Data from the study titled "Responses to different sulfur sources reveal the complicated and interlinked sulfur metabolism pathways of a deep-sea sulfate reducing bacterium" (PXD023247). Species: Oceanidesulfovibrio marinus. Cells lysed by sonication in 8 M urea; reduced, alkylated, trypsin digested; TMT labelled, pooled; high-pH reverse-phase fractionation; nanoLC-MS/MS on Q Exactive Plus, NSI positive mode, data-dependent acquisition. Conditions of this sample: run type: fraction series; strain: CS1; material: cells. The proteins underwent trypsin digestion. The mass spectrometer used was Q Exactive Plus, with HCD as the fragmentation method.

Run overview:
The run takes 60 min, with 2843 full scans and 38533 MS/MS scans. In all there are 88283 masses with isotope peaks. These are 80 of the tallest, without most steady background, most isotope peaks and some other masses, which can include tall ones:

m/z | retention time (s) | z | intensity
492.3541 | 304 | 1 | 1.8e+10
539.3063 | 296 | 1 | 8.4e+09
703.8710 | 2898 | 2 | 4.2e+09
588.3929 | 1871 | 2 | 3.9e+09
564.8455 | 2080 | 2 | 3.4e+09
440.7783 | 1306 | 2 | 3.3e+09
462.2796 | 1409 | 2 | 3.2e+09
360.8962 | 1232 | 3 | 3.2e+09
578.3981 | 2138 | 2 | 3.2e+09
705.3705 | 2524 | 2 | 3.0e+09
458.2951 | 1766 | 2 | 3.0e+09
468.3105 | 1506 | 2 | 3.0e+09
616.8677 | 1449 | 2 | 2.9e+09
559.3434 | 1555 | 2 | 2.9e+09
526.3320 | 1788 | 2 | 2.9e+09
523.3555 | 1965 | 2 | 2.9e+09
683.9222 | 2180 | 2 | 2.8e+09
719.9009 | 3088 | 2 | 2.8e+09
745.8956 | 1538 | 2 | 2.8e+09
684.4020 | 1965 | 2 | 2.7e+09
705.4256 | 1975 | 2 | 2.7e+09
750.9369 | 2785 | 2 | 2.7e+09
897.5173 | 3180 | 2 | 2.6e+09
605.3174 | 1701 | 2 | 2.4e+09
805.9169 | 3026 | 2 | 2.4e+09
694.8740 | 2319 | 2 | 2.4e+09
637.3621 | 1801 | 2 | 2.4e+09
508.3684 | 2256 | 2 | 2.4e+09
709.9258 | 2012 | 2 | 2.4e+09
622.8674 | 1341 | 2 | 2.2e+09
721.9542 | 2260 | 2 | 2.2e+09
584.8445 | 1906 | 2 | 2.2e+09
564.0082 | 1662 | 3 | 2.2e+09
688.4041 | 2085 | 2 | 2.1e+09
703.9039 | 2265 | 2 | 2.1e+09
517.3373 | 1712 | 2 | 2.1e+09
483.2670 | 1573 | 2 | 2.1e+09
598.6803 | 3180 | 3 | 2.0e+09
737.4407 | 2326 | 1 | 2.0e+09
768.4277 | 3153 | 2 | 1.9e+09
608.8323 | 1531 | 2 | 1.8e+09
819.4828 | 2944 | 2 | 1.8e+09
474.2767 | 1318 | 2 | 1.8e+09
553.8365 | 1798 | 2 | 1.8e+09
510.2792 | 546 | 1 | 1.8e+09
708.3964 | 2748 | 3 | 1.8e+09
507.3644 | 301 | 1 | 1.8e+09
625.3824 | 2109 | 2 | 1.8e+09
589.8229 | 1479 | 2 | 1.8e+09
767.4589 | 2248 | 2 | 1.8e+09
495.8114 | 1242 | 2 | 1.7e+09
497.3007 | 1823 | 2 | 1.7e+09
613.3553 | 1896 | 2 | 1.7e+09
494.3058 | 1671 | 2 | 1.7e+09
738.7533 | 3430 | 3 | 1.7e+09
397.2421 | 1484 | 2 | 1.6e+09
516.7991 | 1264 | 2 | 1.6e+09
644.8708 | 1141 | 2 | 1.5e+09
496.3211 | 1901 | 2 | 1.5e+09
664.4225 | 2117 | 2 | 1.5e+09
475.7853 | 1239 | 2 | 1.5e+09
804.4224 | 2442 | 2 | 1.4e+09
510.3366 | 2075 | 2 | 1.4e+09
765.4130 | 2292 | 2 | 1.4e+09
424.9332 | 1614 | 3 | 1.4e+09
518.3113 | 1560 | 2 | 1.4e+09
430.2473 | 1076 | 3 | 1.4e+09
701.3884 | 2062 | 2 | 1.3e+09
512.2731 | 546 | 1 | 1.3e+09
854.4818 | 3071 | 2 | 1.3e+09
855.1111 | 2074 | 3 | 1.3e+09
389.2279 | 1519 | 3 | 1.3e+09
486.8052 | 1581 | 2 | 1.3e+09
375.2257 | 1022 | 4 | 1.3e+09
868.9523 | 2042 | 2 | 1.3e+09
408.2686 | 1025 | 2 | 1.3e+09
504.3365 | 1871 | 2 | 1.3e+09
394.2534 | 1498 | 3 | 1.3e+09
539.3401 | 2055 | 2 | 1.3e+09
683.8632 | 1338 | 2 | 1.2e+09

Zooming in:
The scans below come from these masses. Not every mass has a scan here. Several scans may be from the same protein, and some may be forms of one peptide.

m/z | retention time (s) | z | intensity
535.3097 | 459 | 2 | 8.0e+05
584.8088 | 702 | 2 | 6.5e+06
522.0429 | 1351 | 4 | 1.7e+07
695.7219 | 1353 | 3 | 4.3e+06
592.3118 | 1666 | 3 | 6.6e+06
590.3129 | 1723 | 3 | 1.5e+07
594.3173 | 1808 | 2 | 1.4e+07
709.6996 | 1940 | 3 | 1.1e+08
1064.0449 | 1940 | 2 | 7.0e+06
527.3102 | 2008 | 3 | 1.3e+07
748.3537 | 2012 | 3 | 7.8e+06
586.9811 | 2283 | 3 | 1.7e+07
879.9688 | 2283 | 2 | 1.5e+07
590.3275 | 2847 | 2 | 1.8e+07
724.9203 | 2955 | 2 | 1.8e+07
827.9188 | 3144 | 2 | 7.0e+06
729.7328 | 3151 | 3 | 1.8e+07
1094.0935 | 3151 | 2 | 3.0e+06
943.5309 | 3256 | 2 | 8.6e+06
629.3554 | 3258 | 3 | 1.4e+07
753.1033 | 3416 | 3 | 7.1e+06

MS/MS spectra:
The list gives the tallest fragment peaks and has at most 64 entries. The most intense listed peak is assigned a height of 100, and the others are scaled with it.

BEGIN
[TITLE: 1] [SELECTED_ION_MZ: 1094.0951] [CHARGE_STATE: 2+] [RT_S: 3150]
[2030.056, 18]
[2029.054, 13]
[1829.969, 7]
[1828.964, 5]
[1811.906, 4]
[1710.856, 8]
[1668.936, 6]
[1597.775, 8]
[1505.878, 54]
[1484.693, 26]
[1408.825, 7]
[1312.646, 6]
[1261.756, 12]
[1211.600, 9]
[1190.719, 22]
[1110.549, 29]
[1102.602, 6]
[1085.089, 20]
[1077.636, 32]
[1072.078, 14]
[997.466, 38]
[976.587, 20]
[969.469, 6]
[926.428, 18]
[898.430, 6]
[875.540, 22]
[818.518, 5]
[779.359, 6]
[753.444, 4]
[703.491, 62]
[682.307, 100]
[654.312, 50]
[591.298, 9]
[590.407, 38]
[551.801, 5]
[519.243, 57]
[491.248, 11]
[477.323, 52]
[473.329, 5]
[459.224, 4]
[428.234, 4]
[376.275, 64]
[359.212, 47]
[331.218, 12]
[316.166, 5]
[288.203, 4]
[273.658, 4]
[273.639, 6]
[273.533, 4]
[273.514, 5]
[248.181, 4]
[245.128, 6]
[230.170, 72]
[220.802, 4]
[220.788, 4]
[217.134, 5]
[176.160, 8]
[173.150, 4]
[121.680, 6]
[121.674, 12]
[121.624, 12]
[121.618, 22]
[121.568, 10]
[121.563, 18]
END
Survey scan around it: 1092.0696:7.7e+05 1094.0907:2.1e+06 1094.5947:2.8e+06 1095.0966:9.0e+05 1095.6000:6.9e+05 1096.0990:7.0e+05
Annotation: y1 +K[TMT6plex] 376.275; y2 +T 477.323; y3 +L 590.407; y4 +I 703.491; y5 +D 818.518; y6 +G 875.540; y7 +T 976.587; y8 +T 1077.636; y9 +L 1190.719; y10 +A 1261.756; y11 +F 1408.825; y12 +P 1505.878; y12++ 753.444; y13 +Y 1668.936; y14 +C[Carbamidomethyl] 1828.964; b1 +[TMT6plex]-E 359.212; b2 +C[Carbamidomethyl] 519.243; b3 +Y 682.307; b4 +P 779.359; b5 +F 926.428; b6 +A 997.466; b7 +L 1110.549; b8 +T 1211.600; b9 +T 1312.646; b11 +GD 1484.693; b12 +I 1597.775; b13 +L 1710.856; b14 +T 1811.906; a1 331.218; a2 491.248; a3 654.312; a5 898.430; a6 969.469; prec-H2O++ 1085.089; internal-PF-CO 217.134; internal-PF 245.128; internal-PFA 316.166; tag ion 230.170; y14 M+1 1829.969
Potential peptides:
  [TMT6plex]-EC[Carbamidomethyl]YPFALTTGDILTK[TMT6plex] [99%]
Source protein: CoA protein activase (DQK91_20115, A0A6P1ZAP5)

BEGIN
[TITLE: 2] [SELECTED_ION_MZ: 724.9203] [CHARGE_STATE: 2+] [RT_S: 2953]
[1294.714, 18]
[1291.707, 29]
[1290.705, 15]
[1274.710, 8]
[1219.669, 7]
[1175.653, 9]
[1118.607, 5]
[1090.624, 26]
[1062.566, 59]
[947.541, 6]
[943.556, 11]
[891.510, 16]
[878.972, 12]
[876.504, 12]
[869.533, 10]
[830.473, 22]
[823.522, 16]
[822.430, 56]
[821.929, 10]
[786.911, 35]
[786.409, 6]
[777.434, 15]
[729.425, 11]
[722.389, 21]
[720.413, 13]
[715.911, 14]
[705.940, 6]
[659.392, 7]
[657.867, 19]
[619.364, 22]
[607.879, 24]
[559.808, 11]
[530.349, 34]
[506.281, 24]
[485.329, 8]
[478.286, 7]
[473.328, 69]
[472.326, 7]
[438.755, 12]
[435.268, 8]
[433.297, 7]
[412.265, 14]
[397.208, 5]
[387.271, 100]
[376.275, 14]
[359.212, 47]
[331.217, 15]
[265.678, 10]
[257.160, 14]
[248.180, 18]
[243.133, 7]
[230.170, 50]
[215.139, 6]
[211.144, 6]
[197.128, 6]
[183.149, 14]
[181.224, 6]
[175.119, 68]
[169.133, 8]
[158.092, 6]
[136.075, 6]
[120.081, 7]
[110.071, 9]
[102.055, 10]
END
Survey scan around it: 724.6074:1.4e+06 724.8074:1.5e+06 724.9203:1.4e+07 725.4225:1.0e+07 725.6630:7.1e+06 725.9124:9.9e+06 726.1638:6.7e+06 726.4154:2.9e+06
Annotation: y1 +R 175.119; y3 +IV 387.271; y7 729.425; y8 +T 830.473; y9 +L 943.556; y10 +F 1090.624; b1 +[TMT6plex]-E 359.212; b2 +F 506.281; b3 +L 619.364; b4 +T 720.413; b5 +G 777.434; b6 +V 876.504; b7 +A 947.541; b8 +D 1062.566; b9 +I 1175.653; b10 +V 1274.710; y1-NH3 158.092; y2-NH3 257.160; a1 331.217; a2 478.286; prec-H2O++ 715.911; internal-LT-H2O 197.128; internal-LT 215.139; immonium E 102.055; immonium F 120.081; tag ion 230.170
Potential peptides:
  [TMT6plex]-EFLTGVADIVR [99%]
Source protein: histidine kinase (E8L03_04990, A0ABX6NEU9)

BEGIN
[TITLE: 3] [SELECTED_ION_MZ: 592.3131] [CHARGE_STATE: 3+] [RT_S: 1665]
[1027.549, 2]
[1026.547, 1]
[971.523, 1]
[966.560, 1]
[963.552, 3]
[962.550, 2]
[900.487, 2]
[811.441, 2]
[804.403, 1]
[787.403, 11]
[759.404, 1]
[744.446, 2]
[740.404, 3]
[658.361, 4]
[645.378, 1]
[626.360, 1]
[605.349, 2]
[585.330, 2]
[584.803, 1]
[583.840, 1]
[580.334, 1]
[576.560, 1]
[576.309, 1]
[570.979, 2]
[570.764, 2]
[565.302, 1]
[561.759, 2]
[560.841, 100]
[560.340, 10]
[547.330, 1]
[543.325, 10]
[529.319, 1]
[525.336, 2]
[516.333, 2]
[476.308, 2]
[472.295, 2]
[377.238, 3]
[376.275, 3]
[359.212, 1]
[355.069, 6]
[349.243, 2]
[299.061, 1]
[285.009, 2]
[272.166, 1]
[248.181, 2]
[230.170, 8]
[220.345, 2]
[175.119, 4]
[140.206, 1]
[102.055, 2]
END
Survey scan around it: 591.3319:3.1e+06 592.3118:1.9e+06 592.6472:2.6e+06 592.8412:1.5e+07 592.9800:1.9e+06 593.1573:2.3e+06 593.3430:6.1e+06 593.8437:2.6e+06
Annotation: y1 +R 175.119; y5 543.325; y5++ 272.166; y7 +NM[Oxidation] 804.403; b1 +[TMT6plex]-E 359.212; b2 +I 472.295; b3 +G 529.319; b4 +E 658.361; b5 +E 787.403; b6 +I 900.487; b7 +A 971.523; y6-CH4SO 626.360; y7-CH4SO 740.404; y8-CH4SO 811.441; a5 759.404; prec-CH4SO+++ 570.979; immonium E 102.055; tag ion 230.170
Potential peptides:
  [TMT6plex]-EIGEEIANM[Oxidation]PATVR [99%]
Source protein: CoA protein activase (DQK91_20115, A0A6P1ZAP5)

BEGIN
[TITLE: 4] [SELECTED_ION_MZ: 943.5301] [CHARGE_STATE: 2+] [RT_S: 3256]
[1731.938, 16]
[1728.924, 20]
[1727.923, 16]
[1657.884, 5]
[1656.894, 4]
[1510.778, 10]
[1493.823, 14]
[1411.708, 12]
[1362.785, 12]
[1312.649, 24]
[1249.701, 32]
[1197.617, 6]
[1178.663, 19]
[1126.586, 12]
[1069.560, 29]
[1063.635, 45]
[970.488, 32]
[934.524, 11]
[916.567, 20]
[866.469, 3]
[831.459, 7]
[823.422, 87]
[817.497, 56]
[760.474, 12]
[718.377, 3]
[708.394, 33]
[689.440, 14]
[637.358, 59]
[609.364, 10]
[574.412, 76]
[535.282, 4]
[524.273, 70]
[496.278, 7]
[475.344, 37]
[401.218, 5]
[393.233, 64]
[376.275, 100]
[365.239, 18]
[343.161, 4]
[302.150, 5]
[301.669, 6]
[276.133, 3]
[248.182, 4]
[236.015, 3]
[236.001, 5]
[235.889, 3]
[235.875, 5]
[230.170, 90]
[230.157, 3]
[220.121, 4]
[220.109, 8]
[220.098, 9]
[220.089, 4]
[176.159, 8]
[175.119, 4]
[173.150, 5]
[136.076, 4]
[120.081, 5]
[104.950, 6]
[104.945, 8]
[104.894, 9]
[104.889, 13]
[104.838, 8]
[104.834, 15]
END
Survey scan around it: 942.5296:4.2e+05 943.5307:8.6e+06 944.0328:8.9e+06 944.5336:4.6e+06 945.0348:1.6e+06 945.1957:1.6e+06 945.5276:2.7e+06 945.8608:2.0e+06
Annotation: y1 +K[TMT6plex] 376.275; y2 +V 475.344; y3 +V 574.412; y4 +D 689.440; y5 +A 760.474; y6 +G 817.497; y7 +V 916.567; y8 +F 1063.635; y9 +D 1178.663; y10 +A 1249.701; y11 +I 1362.785; y12 +M 1493.823; b1 +[TMT6plex]-Y 393.233; b2 +M 524.273; b3 +I 637.358; b4 +A 708.394; b5 +D 823.422; b6 +F 970.488; b7 +V 1069.560; b8 +G 1126.586; b9 +A 1197.617; b10 +D 1312.649; b11 +V 1411.708; b12 +V 1510.778; a1 365.239; a2 496.278; a3 609.364; prec-H2O++ 934.524; internal-VGAD 343.161; immonium F 120.081; immonium Y 136.076; tag ion 230.170
Potential peptides:
  [TMT6plex]-YMIADFVGADVVK[TMT6plex] [99%]
Source protein: CoA protein activase (DQK91_20115, A0A6P1ZAP5)

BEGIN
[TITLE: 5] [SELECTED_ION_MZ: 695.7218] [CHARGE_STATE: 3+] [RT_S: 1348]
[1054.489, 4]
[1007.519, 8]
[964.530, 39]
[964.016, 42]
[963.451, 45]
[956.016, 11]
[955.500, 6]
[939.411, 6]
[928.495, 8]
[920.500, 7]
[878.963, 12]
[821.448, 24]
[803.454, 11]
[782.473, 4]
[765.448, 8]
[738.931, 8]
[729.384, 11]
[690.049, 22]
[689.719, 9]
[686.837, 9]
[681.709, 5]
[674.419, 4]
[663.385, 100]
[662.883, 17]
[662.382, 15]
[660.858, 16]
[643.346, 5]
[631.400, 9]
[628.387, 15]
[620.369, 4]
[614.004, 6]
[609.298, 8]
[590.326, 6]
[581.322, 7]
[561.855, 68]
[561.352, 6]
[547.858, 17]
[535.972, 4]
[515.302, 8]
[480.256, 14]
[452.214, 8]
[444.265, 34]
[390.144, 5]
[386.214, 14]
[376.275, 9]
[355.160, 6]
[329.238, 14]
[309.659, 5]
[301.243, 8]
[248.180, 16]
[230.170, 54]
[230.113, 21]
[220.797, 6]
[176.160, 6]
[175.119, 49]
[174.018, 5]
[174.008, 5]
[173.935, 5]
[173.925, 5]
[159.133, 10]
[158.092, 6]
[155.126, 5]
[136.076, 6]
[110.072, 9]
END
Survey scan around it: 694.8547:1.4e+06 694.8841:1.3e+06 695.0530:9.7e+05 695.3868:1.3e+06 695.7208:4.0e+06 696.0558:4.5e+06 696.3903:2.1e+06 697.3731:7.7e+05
Annotation: y1 +R 175.119; y4 +YAA 480.256; y5 +E 609.298; y8 +PQE 963.451; y9++ +K[TMT6plex] 660.858; y10++ +H 729.384; y12++ +AL 821.448; y13++ +D 878.963; b1 +[TMT6plex]-V 329.238; b2 +D 444.265; b3 +A 515.302; b4 +L 628.387; b5 +H 765.448; b6++ +K[TMT6plex] 561.855; b9++ +PQE 738.931; b10++ +E 803.454; b12++ +YA 920.500; b13++ +A 956.016; y1-NH3 158.092; a1 301.243; prec-H2O+++ 689.719; prec-NH3+++ 690.049; internal-PQE 355.160; immonium H 110.072; immonium Y 136.076; tag ion 230.170
Potential peptides:
  [TMT6plex]-VDALHK[TMT6plex]PQEEYAAR [99%]
Source protein: CoA protein activase (DQK91_20115, A0A6P1ZAP5)

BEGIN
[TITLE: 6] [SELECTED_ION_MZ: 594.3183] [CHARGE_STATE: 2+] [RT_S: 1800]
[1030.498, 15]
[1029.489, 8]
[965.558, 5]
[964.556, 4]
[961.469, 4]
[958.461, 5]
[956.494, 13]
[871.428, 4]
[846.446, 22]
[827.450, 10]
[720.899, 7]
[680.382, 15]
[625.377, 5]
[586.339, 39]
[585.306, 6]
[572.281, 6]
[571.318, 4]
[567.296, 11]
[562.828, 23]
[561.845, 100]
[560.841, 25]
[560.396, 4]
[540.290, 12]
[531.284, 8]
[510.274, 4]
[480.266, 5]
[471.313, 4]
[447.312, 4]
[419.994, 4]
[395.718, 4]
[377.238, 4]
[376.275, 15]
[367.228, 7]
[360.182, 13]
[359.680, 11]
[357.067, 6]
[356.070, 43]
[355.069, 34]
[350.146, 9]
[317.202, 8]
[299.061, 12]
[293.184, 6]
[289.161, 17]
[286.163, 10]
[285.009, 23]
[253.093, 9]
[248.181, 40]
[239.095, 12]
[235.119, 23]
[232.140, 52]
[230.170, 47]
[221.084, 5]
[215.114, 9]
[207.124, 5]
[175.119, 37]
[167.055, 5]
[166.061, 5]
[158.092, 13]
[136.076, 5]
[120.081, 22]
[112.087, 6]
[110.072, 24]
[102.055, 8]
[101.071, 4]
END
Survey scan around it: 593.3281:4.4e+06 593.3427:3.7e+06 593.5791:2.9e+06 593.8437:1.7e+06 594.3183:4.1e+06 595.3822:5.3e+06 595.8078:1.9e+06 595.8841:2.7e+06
Annotation: y1 +R 175.119; y2 +G 232.140; y7 871.428; b1 +[TMT6plex]-S 317.202; b2 +Y 480.266; b3 +S 567.296; b4 +I 680.382; b5 +F 827.450; b6 +E 956.494; y1-NH3 158.092; y2-NH3 215.114; prec-H2O++ 585.306; immonium E 102.055; immonium R-NH3 112.087; immonium F 120.081; immonium Y 136.076; tag ion 230.170
Potential peptides:
  [TMT6plex]-SYSIFEGR [99%]
Source protein: histidine kinase (E8L03_04990, A0ABX6NEU9)

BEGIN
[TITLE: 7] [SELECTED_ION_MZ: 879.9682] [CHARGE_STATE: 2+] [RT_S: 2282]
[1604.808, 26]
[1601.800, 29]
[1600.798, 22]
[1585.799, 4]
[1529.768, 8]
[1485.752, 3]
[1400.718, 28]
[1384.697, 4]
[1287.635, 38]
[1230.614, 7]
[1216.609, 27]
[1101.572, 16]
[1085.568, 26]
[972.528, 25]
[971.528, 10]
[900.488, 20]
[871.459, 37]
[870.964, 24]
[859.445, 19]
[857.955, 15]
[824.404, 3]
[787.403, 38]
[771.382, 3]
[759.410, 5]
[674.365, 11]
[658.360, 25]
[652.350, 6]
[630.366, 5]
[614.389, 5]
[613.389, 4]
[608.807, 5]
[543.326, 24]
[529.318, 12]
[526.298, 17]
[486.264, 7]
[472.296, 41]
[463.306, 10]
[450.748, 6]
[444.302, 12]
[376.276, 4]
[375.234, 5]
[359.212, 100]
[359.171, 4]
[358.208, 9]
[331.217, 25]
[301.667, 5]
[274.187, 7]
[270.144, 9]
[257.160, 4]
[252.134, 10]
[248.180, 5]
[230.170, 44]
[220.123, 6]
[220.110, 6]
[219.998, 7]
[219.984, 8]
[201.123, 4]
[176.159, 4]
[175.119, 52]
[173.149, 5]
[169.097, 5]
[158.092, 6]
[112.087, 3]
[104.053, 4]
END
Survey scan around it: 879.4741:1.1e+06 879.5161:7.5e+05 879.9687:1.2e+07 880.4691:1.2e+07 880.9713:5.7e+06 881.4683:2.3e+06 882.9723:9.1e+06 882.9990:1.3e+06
Relative to scan 3, this peptide measures about 16.00 Da lighter. The peaks in common include that scan's b2, b3, b4, b5, b6, b7, y1 and y5.
Annotation: y1 +R 175.119; y2 +V 274.187; y3 +T 375.234; y5 +PA 543.326; y6 +M 674.365; y8 +AN 859.445; y9 +I 972.528; y10 +E 1101.572; y11 +E 1230.614; y12 +G 1287.635; y13 +I 1400.718; b1 +[TMT6plex]-E 359.212; b2 +I 472.296; b3 +G 529.318; b4 +E 658.360; b5 +E 787.403; b6 +I 900.488; b7 +A 971.528; b8 +N 1085.568; b9 +M 1216.609; b11 +PA 1384.697; b12 +T 1485.752; y1-NH3 158.092; y2-NH3 257.160; y3-NH3 358.208; y5-NH3 526.298; y7-NH3 771.382; a1 331.217; a2 444.302; a4 630.366; a5 759.410; prec-H2O++ 870.964; prec-NH3++ 871.459; internal-PA 169.097; internal-TV 201.123; internal-PAT-H2O 252.134; internal-PAT 270.144; immonium M 104.053; immonium R-NH3 112.087; tag ion 230.170
Potential peptides:
  [TMT6plex]-EIGEEIANMPATVR [99%]
Source protein: CoA protein activase (DQK91_20115, A0A6P1ZAP5)

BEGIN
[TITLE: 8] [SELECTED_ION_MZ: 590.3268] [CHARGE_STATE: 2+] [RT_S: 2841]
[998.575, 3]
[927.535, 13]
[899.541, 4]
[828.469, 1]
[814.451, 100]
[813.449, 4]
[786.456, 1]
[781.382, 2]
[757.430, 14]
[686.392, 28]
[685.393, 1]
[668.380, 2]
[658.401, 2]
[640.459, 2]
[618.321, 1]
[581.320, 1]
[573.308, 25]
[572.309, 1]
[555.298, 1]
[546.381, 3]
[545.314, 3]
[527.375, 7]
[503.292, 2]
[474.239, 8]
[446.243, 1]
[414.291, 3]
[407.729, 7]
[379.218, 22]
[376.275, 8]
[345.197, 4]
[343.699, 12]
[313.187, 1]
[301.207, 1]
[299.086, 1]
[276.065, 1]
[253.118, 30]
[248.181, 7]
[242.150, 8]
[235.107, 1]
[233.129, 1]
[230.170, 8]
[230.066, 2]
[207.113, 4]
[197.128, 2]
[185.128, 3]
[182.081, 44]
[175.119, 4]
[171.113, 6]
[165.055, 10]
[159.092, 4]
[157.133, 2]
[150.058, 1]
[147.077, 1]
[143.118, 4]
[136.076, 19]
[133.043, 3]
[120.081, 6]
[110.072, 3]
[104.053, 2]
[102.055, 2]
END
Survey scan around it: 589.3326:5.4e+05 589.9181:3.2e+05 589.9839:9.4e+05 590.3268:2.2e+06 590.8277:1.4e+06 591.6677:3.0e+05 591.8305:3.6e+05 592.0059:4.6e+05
Annotation: y1 +Y 182.081; y2 +A 253.118; b1 +[TMT6plex]-D 345.197; b2 +E 474.239; b3 +V 573.308; b4 +L 686.392; b5 +A 757.430; b6 +G 814.451; b7 +L 927.535; b8 +A 998.575; y2-H2O 235.107; b3-H2O 555.298; b4-H2O 668.380; a2 446.243; a3 545.314; a4 658.401; a6 786.456; a7 899.541; prec-H2O++ 581.320; internal-GL-CO 143.118; internal-LA-CO 157.133; internal-GL 171.113; internal-LA 185.128; internal-LAG 242.150; internal-AGLA 313.187; immonium E 102.055; immonium Y 136.076; tag ion 230.170
Potential peptides:
  [TMT6plex]-DEVLAGLAY [99%]
Source protein: CoA protein activase (DQK91_20115, A0A6P1ZAP5)

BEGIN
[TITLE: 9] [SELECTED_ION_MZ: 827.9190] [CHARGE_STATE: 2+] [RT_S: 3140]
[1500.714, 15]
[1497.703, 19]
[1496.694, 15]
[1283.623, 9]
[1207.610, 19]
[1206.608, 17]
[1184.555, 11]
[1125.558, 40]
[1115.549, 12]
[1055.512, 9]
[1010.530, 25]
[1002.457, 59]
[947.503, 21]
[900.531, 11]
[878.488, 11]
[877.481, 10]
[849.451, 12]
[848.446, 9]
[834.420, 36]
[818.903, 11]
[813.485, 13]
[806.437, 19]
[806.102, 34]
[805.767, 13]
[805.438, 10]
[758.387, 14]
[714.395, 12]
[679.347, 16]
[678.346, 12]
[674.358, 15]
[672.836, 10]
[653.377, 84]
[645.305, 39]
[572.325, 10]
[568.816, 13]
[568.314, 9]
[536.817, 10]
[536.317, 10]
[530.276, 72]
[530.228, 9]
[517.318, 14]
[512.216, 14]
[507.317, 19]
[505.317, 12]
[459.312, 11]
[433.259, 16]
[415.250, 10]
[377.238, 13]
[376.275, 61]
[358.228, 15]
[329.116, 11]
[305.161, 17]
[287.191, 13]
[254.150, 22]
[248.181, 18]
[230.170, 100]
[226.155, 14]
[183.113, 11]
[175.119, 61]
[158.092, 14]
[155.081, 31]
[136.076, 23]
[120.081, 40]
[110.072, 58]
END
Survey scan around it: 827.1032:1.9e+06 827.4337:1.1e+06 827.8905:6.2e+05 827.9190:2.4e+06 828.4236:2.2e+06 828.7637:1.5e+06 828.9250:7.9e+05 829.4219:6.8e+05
Annotation: y1 +R 175.119; y5 653.377; y8 +IED 1010.530; y9 +D 1125.558; b1 +[TMT6plex]-G 287.191; b2 +A 358.228; b3 +G 415.250; b4 +N[Deamidated] 530.276; b5 +D 645.305; b6 +I 758.387; b8 +ED 1002.457; b9 +L 1115.549; y1-NH3 158.092; y2-NH3 305.161; immonium F 120.081; tag ion 230.170
Potential peptides:
  [TMT6plex]-GAGN[Deamidated]DIEDLFAFR [99%]
Source protein: CoA protein activase (DQK91_20115, A0A6P1ZAP5)

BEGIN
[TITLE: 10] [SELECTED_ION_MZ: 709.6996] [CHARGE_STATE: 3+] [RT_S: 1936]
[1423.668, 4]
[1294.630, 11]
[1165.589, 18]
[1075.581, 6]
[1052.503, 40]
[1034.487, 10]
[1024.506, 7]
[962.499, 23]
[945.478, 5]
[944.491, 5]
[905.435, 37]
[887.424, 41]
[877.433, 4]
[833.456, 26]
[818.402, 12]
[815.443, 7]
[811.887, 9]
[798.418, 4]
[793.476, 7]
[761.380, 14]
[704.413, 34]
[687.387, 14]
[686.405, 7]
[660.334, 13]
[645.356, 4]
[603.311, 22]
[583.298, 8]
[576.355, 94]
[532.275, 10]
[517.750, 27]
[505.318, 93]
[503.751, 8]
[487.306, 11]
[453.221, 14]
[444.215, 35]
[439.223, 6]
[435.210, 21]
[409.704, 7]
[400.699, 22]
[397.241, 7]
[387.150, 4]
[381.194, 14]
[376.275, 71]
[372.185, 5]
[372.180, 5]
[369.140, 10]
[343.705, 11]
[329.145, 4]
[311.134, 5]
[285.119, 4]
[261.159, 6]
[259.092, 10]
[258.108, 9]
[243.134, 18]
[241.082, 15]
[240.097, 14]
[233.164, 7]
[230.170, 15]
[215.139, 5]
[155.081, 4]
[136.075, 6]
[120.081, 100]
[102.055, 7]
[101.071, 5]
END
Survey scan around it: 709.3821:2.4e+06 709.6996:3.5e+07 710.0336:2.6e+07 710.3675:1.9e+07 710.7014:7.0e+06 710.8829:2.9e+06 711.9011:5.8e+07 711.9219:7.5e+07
Annotation: y1 +K[TMT6plex] 376.275; y2 +E 505.318; y3 +A 576.355; y4 +Q 704.413; y5 +E 833.456; y6 +E 962.499; y7 +L 1075.581; b3 +[TMT6plex]-AC[Carbamidomethyl]A 532.275; b4 +A 603.311; b5 +G 660.334; b6 +T 761.380; b7 +G 818.402; b8 +S 905.435; b9 +F 1052.503; b10 +L 1165.589; b11 +E 1294.630; b12 +E 1423.668; y2-H2O 487.306; y4-H2O 686.405; y4-NH3 687.387; y4-H2O++ 343.705; y5-H2O 815.443; y6-H2O 944.491; y6-NH3 945.478; b8-H2O 887.424; b9-H2O 1034.487; a8 877.433; a9 1024.506; internal-LE-CO 215.139; internal-FL-CO 233.164; internal-EQ-H2O 240.097; internal-EE-H2O 241.082; internal-LE 243.134; internal-EQ 258.108; internal-EE 259.092; internal-FL 261.159; internal-EQA-H2O 311.134; internal-EQA 329.145; internal-EEQ-H2O 369.140; internal-EEQ 387.150; immonium Q 101.071; immonium E 102.055; immonium F 120.081; tag ion 230.170
Potential peptides:
  [TMT6plex]-AC[Carbamidomethyl]AAGTGSFLEEQAEK[TMT6plex] [99%]
Source protein: CoA protein activase (DQK91_20115, A0A6P1ZAP5)

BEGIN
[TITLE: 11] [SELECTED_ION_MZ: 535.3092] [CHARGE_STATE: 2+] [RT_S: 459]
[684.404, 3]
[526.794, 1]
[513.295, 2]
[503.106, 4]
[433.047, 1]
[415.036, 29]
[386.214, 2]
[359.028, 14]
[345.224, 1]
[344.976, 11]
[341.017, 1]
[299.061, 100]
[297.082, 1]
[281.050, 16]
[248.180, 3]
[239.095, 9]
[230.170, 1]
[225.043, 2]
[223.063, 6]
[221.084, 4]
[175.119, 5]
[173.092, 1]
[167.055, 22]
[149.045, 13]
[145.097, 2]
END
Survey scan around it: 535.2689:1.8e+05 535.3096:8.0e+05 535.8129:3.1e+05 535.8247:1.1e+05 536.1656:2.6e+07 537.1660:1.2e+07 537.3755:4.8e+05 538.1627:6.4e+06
Annotation: y1 +R 175.119; y3 +AV 345.224; y6 +PIE 684.404; b2 +TA 173.092; b4 +GR 386.214; a2 145.097; prec-NH3++ 526.794
Potential peptides:
  TAGRPIEAVR [75%]
  none of these [25%]
Source protein: CoA protein activase (DQK91_20115, A0A6P1ZAP5), if the peptide is right

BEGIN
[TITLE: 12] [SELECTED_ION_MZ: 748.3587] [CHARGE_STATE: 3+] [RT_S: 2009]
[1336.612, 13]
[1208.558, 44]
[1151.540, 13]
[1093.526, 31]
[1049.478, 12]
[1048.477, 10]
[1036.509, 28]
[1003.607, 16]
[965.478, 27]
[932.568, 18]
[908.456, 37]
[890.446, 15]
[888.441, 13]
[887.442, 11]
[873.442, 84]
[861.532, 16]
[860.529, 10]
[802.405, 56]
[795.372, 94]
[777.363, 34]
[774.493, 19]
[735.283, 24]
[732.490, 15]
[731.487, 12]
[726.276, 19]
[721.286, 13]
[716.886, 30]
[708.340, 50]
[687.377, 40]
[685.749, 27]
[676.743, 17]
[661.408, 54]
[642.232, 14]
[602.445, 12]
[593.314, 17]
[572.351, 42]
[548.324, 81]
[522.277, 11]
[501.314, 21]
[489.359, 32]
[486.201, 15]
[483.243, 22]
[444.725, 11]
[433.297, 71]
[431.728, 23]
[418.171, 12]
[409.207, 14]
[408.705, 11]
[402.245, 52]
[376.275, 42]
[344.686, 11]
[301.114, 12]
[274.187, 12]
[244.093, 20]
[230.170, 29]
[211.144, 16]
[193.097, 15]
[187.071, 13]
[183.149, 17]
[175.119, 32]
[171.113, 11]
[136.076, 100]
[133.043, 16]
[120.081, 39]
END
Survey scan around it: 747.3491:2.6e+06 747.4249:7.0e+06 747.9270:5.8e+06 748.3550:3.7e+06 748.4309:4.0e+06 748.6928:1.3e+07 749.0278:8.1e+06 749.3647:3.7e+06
Annotation: none made
Potential peptides: no reliable match

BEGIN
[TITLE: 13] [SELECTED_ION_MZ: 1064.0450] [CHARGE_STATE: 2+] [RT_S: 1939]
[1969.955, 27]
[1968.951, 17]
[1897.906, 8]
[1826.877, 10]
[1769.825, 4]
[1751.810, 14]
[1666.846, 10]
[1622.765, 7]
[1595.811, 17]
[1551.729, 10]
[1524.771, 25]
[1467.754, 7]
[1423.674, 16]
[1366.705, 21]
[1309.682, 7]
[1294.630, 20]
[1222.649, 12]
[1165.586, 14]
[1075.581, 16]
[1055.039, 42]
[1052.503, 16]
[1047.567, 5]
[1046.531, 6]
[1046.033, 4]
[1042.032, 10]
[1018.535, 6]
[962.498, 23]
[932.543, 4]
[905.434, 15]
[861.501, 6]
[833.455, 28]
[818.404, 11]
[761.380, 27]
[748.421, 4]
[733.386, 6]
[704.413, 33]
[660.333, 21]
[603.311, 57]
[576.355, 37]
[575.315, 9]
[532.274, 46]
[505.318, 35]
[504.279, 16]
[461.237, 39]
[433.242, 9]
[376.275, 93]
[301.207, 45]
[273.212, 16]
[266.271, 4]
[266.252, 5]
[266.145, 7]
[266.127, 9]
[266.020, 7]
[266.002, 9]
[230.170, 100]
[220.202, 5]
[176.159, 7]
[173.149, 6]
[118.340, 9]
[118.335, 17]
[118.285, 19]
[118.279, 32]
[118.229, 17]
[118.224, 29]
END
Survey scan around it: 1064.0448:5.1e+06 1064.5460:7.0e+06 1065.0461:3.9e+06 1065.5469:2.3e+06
The same neutral mass as scan 10, in a different charge state and at about the same time. The peaks in common include that scan's b12, y1, y2, y3, y4, y5, y6 and y7.
Annotation: y1 +K[TMT6plex] 376.275; y2 +E 505.318; y3 +A 576.355; y4 +Q 704.413; y5 +E 833.455; y6 +E 962.498; y7 +L 1075.581; y8 +F 1222.649; y9 +S 1309.682; y10 +G 1366.705; y11 +T 1467.754; y12 +G 1524.771; y13 +A 1595.811; y14 +A 1666.846; y15 +C[Carbamidomethyl] 1826.877; b1 +[TMT6plex]-A 301.207; b2 +C[Carbamidomethyl] 461.237; b3 +A 532.274; b4 +A 603.311; b5 +G 660.333; b6 +T 761.380; b7 +G 818.404; b8 +S 905.434; b9 +F 1052.503; b10 +L 1165.586; b11 +E 1294.630; b12 +E 1423.674; b13 +Q 1551.729; b14 +A 1622.765; b15 +E 1751.810; a1 273.212; a2 433.242; a3 504.279; a4 575.315; a6 733.386; prec-H2O++ 1055.039; tag ion 230.170
Potential peptides:
  [TMT6plex]-AC[Carbamidomethyl]AAGTGSFLEEQAEK[TMT6plex] [99%]
Source protein: CoA protein activase (DQK91_20115, A0A6P1ZAP5)

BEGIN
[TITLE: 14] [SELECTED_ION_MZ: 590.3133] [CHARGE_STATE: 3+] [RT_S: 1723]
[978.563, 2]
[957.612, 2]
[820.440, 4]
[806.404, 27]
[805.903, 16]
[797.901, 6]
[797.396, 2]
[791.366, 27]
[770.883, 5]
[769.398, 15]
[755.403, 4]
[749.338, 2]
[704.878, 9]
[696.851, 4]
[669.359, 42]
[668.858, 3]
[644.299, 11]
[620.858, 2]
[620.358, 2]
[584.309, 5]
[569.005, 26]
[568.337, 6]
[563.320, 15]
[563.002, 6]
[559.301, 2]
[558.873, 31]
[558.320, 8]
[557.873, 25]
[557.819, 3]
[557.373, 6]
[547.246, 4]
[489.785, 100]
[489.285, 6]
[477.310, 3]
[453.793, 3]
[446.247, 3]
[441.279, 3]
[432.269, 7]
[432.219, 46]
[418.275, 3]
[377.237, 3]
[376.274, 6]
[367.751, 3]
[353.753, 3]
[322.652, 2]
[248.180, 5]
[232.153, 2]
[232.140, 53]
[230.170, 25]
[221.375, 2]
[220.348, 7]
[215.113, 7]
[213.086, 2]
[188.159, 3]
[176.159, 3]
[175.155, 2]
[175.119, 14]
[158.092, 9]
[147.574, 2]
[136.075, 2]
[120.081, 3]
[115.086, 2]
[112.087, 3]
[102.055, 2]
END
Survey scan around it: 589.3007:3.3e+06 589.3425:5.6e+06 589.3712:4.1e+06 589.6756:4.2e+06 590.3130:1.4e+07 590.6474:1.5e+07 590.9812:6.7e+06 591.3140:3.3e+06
Annotation: y1 +R 175.119; y2 +G 232.140; y4 +AE 432.219; y5 +D 547.246; y6 +P 644.299; y6++ 322.652; y7 +F 791.366; y10++ +K[TMT6plex]ED 696.851; b1 +[TMT6plex]-F 377.237; b2++ +K[TMT6plex] 367.751; b3++ +E 432.269; b4 +D 978.563; b4++ 489.785; b5++ +F 563.320; b7++ +PD 669.359; b8++ +A 704.878; b9++ +E 769.398; y1-NH3 158.092; y2-NH3 215.113; prec-H2O+++ 584.309; internal-PD 213.086; immonium E 102.055; immonium R-NH3 112.087; immonium F 120.081; tag ion 230.170
Potential peptides:
  [TMT6plex]-FK[TMT6plex]EDFPDAEGR [99%]
Source protein: histidine kinase (E8L03_04990, A0ABX6NEU9)

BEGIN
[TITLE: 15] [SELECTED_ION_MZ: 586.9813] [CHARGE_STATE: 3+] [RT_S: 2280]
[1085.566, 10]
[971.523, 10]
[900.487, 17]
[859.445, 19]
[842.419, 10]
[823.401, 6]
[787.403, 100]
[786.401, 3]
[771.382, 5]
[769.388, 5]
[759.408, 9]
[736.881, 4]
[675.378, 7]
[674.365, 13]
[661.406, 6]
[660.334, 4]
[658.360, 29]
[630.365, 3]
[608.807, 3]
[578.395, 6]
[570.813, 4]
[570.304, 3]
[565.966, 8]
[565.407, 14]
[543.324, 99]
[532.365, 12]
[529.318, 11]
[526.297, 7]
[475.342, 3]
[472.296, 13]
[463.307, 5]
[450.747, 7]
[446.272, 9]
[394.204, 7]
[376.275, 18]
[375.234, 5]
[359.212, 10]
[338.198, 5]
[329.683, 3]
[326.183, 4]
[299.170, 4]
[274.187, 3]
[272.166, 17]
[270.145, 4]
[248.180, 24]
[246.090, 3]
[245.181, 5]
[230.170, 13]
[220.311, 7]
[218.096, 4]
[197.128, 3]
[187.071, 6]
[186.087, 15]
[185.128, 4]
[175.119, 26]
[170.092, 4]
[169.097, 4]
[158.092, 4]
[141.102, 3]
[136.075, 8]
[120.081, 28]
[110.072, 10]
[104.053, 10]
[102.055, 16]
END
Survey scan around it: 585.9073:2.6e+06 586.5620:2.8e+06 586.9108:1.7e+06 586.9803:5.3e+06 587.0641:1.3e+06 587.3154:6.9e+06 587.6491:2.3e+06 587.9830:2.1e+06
Same neutral mass as scan 7, at another charge and at about the same time. Shared peaks include that scan's b7, b8, y1, y2, y3, y5, y6 and y8.
Annotation: y1 +R 175.119; y2 +V 274.187; y3 +T 375.234; y4 +A 446.272; y5 +P 543.324; y5++ 272.166; y6 +M 674.365; y8 +AN 859.445; b1 +[TMT6plex]-E 359.212; b2 +I 472.296; b3 +G 529.318; b4 +E 658.360; b5 +E 787.403; b6 +I 900.487; b7 +A 971.523; b8 +N 1085.566; y1-NH3 158.092; y5-NH3 526.297; y7-NH3 771.382; y8-NH3 842.419; b5-H2O 769.388; a4 630.365; a5 759.408; internal-PA-CO 141.102; internal-PA 169.097; internal-IA 185.128; internal-AN 186.087; internal-GE 187.071; internal-NM-CO 218.096; internal-NM 246.090; internal-PAT 270.145; internal-IAN 299.170; immonium E 102.055; immonium M 104.053; tag ion 230.170
Potential peptides:
  [TMT6plex]-EIGEEIANMPATVR [99%]
Source protein: CoA protein activase (DQK91_20115, A0A6P1ZAP5)

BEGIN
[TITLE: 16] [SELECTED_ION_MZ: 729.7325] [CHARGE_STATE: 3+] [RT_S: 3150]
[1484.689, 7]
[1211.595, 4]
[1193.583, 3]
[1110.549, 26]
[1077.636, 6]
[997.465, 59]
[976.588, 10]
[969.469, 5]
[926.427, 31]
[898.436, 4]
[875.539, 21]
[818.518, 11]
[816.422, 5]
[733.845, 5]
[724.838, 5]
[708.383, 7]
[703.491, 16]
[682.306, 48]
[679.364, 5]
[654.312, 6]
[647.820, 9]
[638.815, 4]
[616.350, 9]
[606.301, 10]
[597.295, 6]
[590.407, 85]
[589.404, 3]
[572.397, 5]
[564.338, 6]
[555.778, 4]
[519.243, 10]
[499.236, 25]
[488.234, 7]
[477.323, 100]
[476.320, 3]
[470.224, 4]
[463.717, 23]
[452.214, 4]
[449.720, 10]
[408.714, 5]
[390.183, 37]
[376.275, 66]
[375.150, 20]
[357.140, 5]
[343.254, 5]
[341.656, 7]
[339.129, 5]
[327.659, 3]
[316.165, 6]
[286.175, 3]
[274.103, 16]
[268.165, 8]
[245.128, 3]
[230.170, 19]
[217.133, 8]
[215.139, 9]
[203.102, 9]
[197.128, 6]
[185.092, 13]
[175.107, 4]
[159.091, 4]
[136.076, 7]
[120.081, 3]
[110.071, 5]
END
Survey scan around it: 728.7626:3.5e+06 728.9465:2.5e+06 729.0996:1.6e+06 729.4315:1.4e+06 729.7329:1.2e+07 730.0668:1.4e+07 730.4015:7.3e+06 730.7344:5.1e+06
The same neutral mass as scan 1, in a different charge state and at about the same time. Shared peaks include scan 1's y1, y2, y3, y4, y5, y6, y7 and y8.
Annotation: y1 +K[TMT6plex] 376.275; y2 +T 477.323; y3 +L 590.407; y4 +I 703.491; y5 +D 818.518; y6 +G 875.539; y7 +T 976.588; y8 +T 1077.636; b2 +[TMT6plex]-EC[Carbamidomethyl] 519.243; b3 +Y 682.306; b5 +PF 926.427; b6 +A 997.465; b7 +L 1110.549; b8 +T 1211.595; b11 +TGD 1484.689; y3-H2O 572.397; b8-H2O 1193.583; a3 654.312; a5 898.436; a6 969.469; internal-TT-CO 175.107; internal-TT-H2O 185.092; internal-LT-H2O 197.128; internal-TT 203.102; internal-LT 215.139; internal-PF-CO 217.133; internal-PF 245.128; internal-ALT-H2O 268.165; internal-TGD 274.103; internal-ALT 286.175; internal-PFA 316.165; internal-TTGD 375.150; immonium F 120.081; immonium Y 136.076; tag ion 230.170
Potential peptides:
  [TMT6plex]-EC[Carbamidomethyl]YPFALTTGDILTK[TMT6plex] [99%]
Source protein: CoA protein activase (DQK91_20115, A0A6P1ZAP5)

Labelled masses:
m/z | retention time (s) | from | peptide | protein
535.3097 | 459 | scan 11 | TAGRPIEAVR (uncertain) | CoA protein activase (A0A6P1ZAP5), if the peptide is right
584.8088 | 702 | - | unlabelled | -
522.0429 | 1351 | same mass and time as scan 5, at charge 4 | [TMT6plex]-VDALHK[TMT6plex]PQEEYAAR | CoA protein activase (A0A6P1ZAP5)
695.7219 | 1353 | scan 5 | [TMT6plex]-VDALHK[TMT6plex]PQEEYAAR | CoA protein activase (A0A6P1ZAP5)
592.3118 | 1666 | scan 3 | [TMT6plex]-EIGEEIANM[Oxidation]PATVR | CoA protein activase (A0A6P1ZAP5)
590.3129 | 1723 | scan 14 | [TMT6plex]-FK[TMT6plex]EDFPDAEGR | histidine kinase (A0ABX6NEU9)
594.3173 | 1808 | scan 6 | [TMT6plex]-SYSIFEGR | histidine kinase (A0ABX6NEU9)
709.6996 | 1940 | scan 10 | [TMT6plex]-AC[Carbamidomethyl]AAGTGSFLEEQAEK[TMT6plex] | CoA protein activase (A0A6P1ZAP5)
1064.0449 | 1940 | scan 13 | [TMT6plex]-AC[Carbamidomethyl]AAGTGSFLEEQAEK[TMT6plex] | CoA protein activase (A0A6P1ZAP5)
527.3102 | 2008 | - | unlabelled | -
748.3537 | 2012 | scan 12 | unlabelled | -
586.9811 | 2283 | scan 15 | [TMT6plex]-EIGEEIANMPATVR | CoA protein activase (A0A6P1ZAP5)
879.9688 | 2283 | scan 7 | [TMT6plex]-EIGEEIANMPATVR | CoA protein activase (A0A6P1ZAP5)
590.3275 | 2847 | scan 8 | [TMT6plex]-DEVLAGLAY | CoA protein activase (A0A6P1ZAP5)
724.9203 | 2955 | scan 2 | [TMT6plex]-EFLTGVADIVR | histidine kinase (A0ABX6NEU9)
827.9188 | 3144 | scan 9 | [TMT6plex]-GAGN[Deamidated]DIEDLFAFR | CoA protein activase (A0A6P1ZAP5)
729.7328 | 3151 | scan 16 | [TMT6plex]-EC[Carbamidomethyl]YPFALTTGDILTK[TMT6plex] | CoA protein activase (A0A6P1ZAP5)
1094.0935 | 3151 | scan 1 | [TMT6plex]-EC[Carbamidomethyl]YPFALTTGDILTK[TMT6plex] | CoA protein activase (A0A6P1ZAP5)
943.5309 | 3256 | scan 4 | [TMT6plex]-YMIADFVGADVVK[TMT6plex] | CoA protein activase (A0A6P1ZAP5)
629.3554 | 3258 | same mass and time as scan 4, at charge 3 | [TMT6plex]-YMIADFVGADVVK[TMT6plex] | CoA protein activase (A0A6P1ZAP5)
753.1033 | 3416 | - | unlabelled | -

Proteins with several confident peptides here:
- Scans 1, 3, 4, 5, 7, 8, 9, 10, 13, 15 and 16: 7 peptides of CoA protein activase (DQK91_20115, A0A6P1ZAP5). These scans cover residues 370-383, 395-407, 453-468, 513-521, 649-675 and 1085-1099 of its 1433 residues. Scan 11 may belong here too.
- Scans 2, 6 and 14: 3 peptides of histidine kinase (E8L03_04990, A0ABX6NEU9). These scans cover residues 215-222, 325-335 and 492-502 of its 651 residues.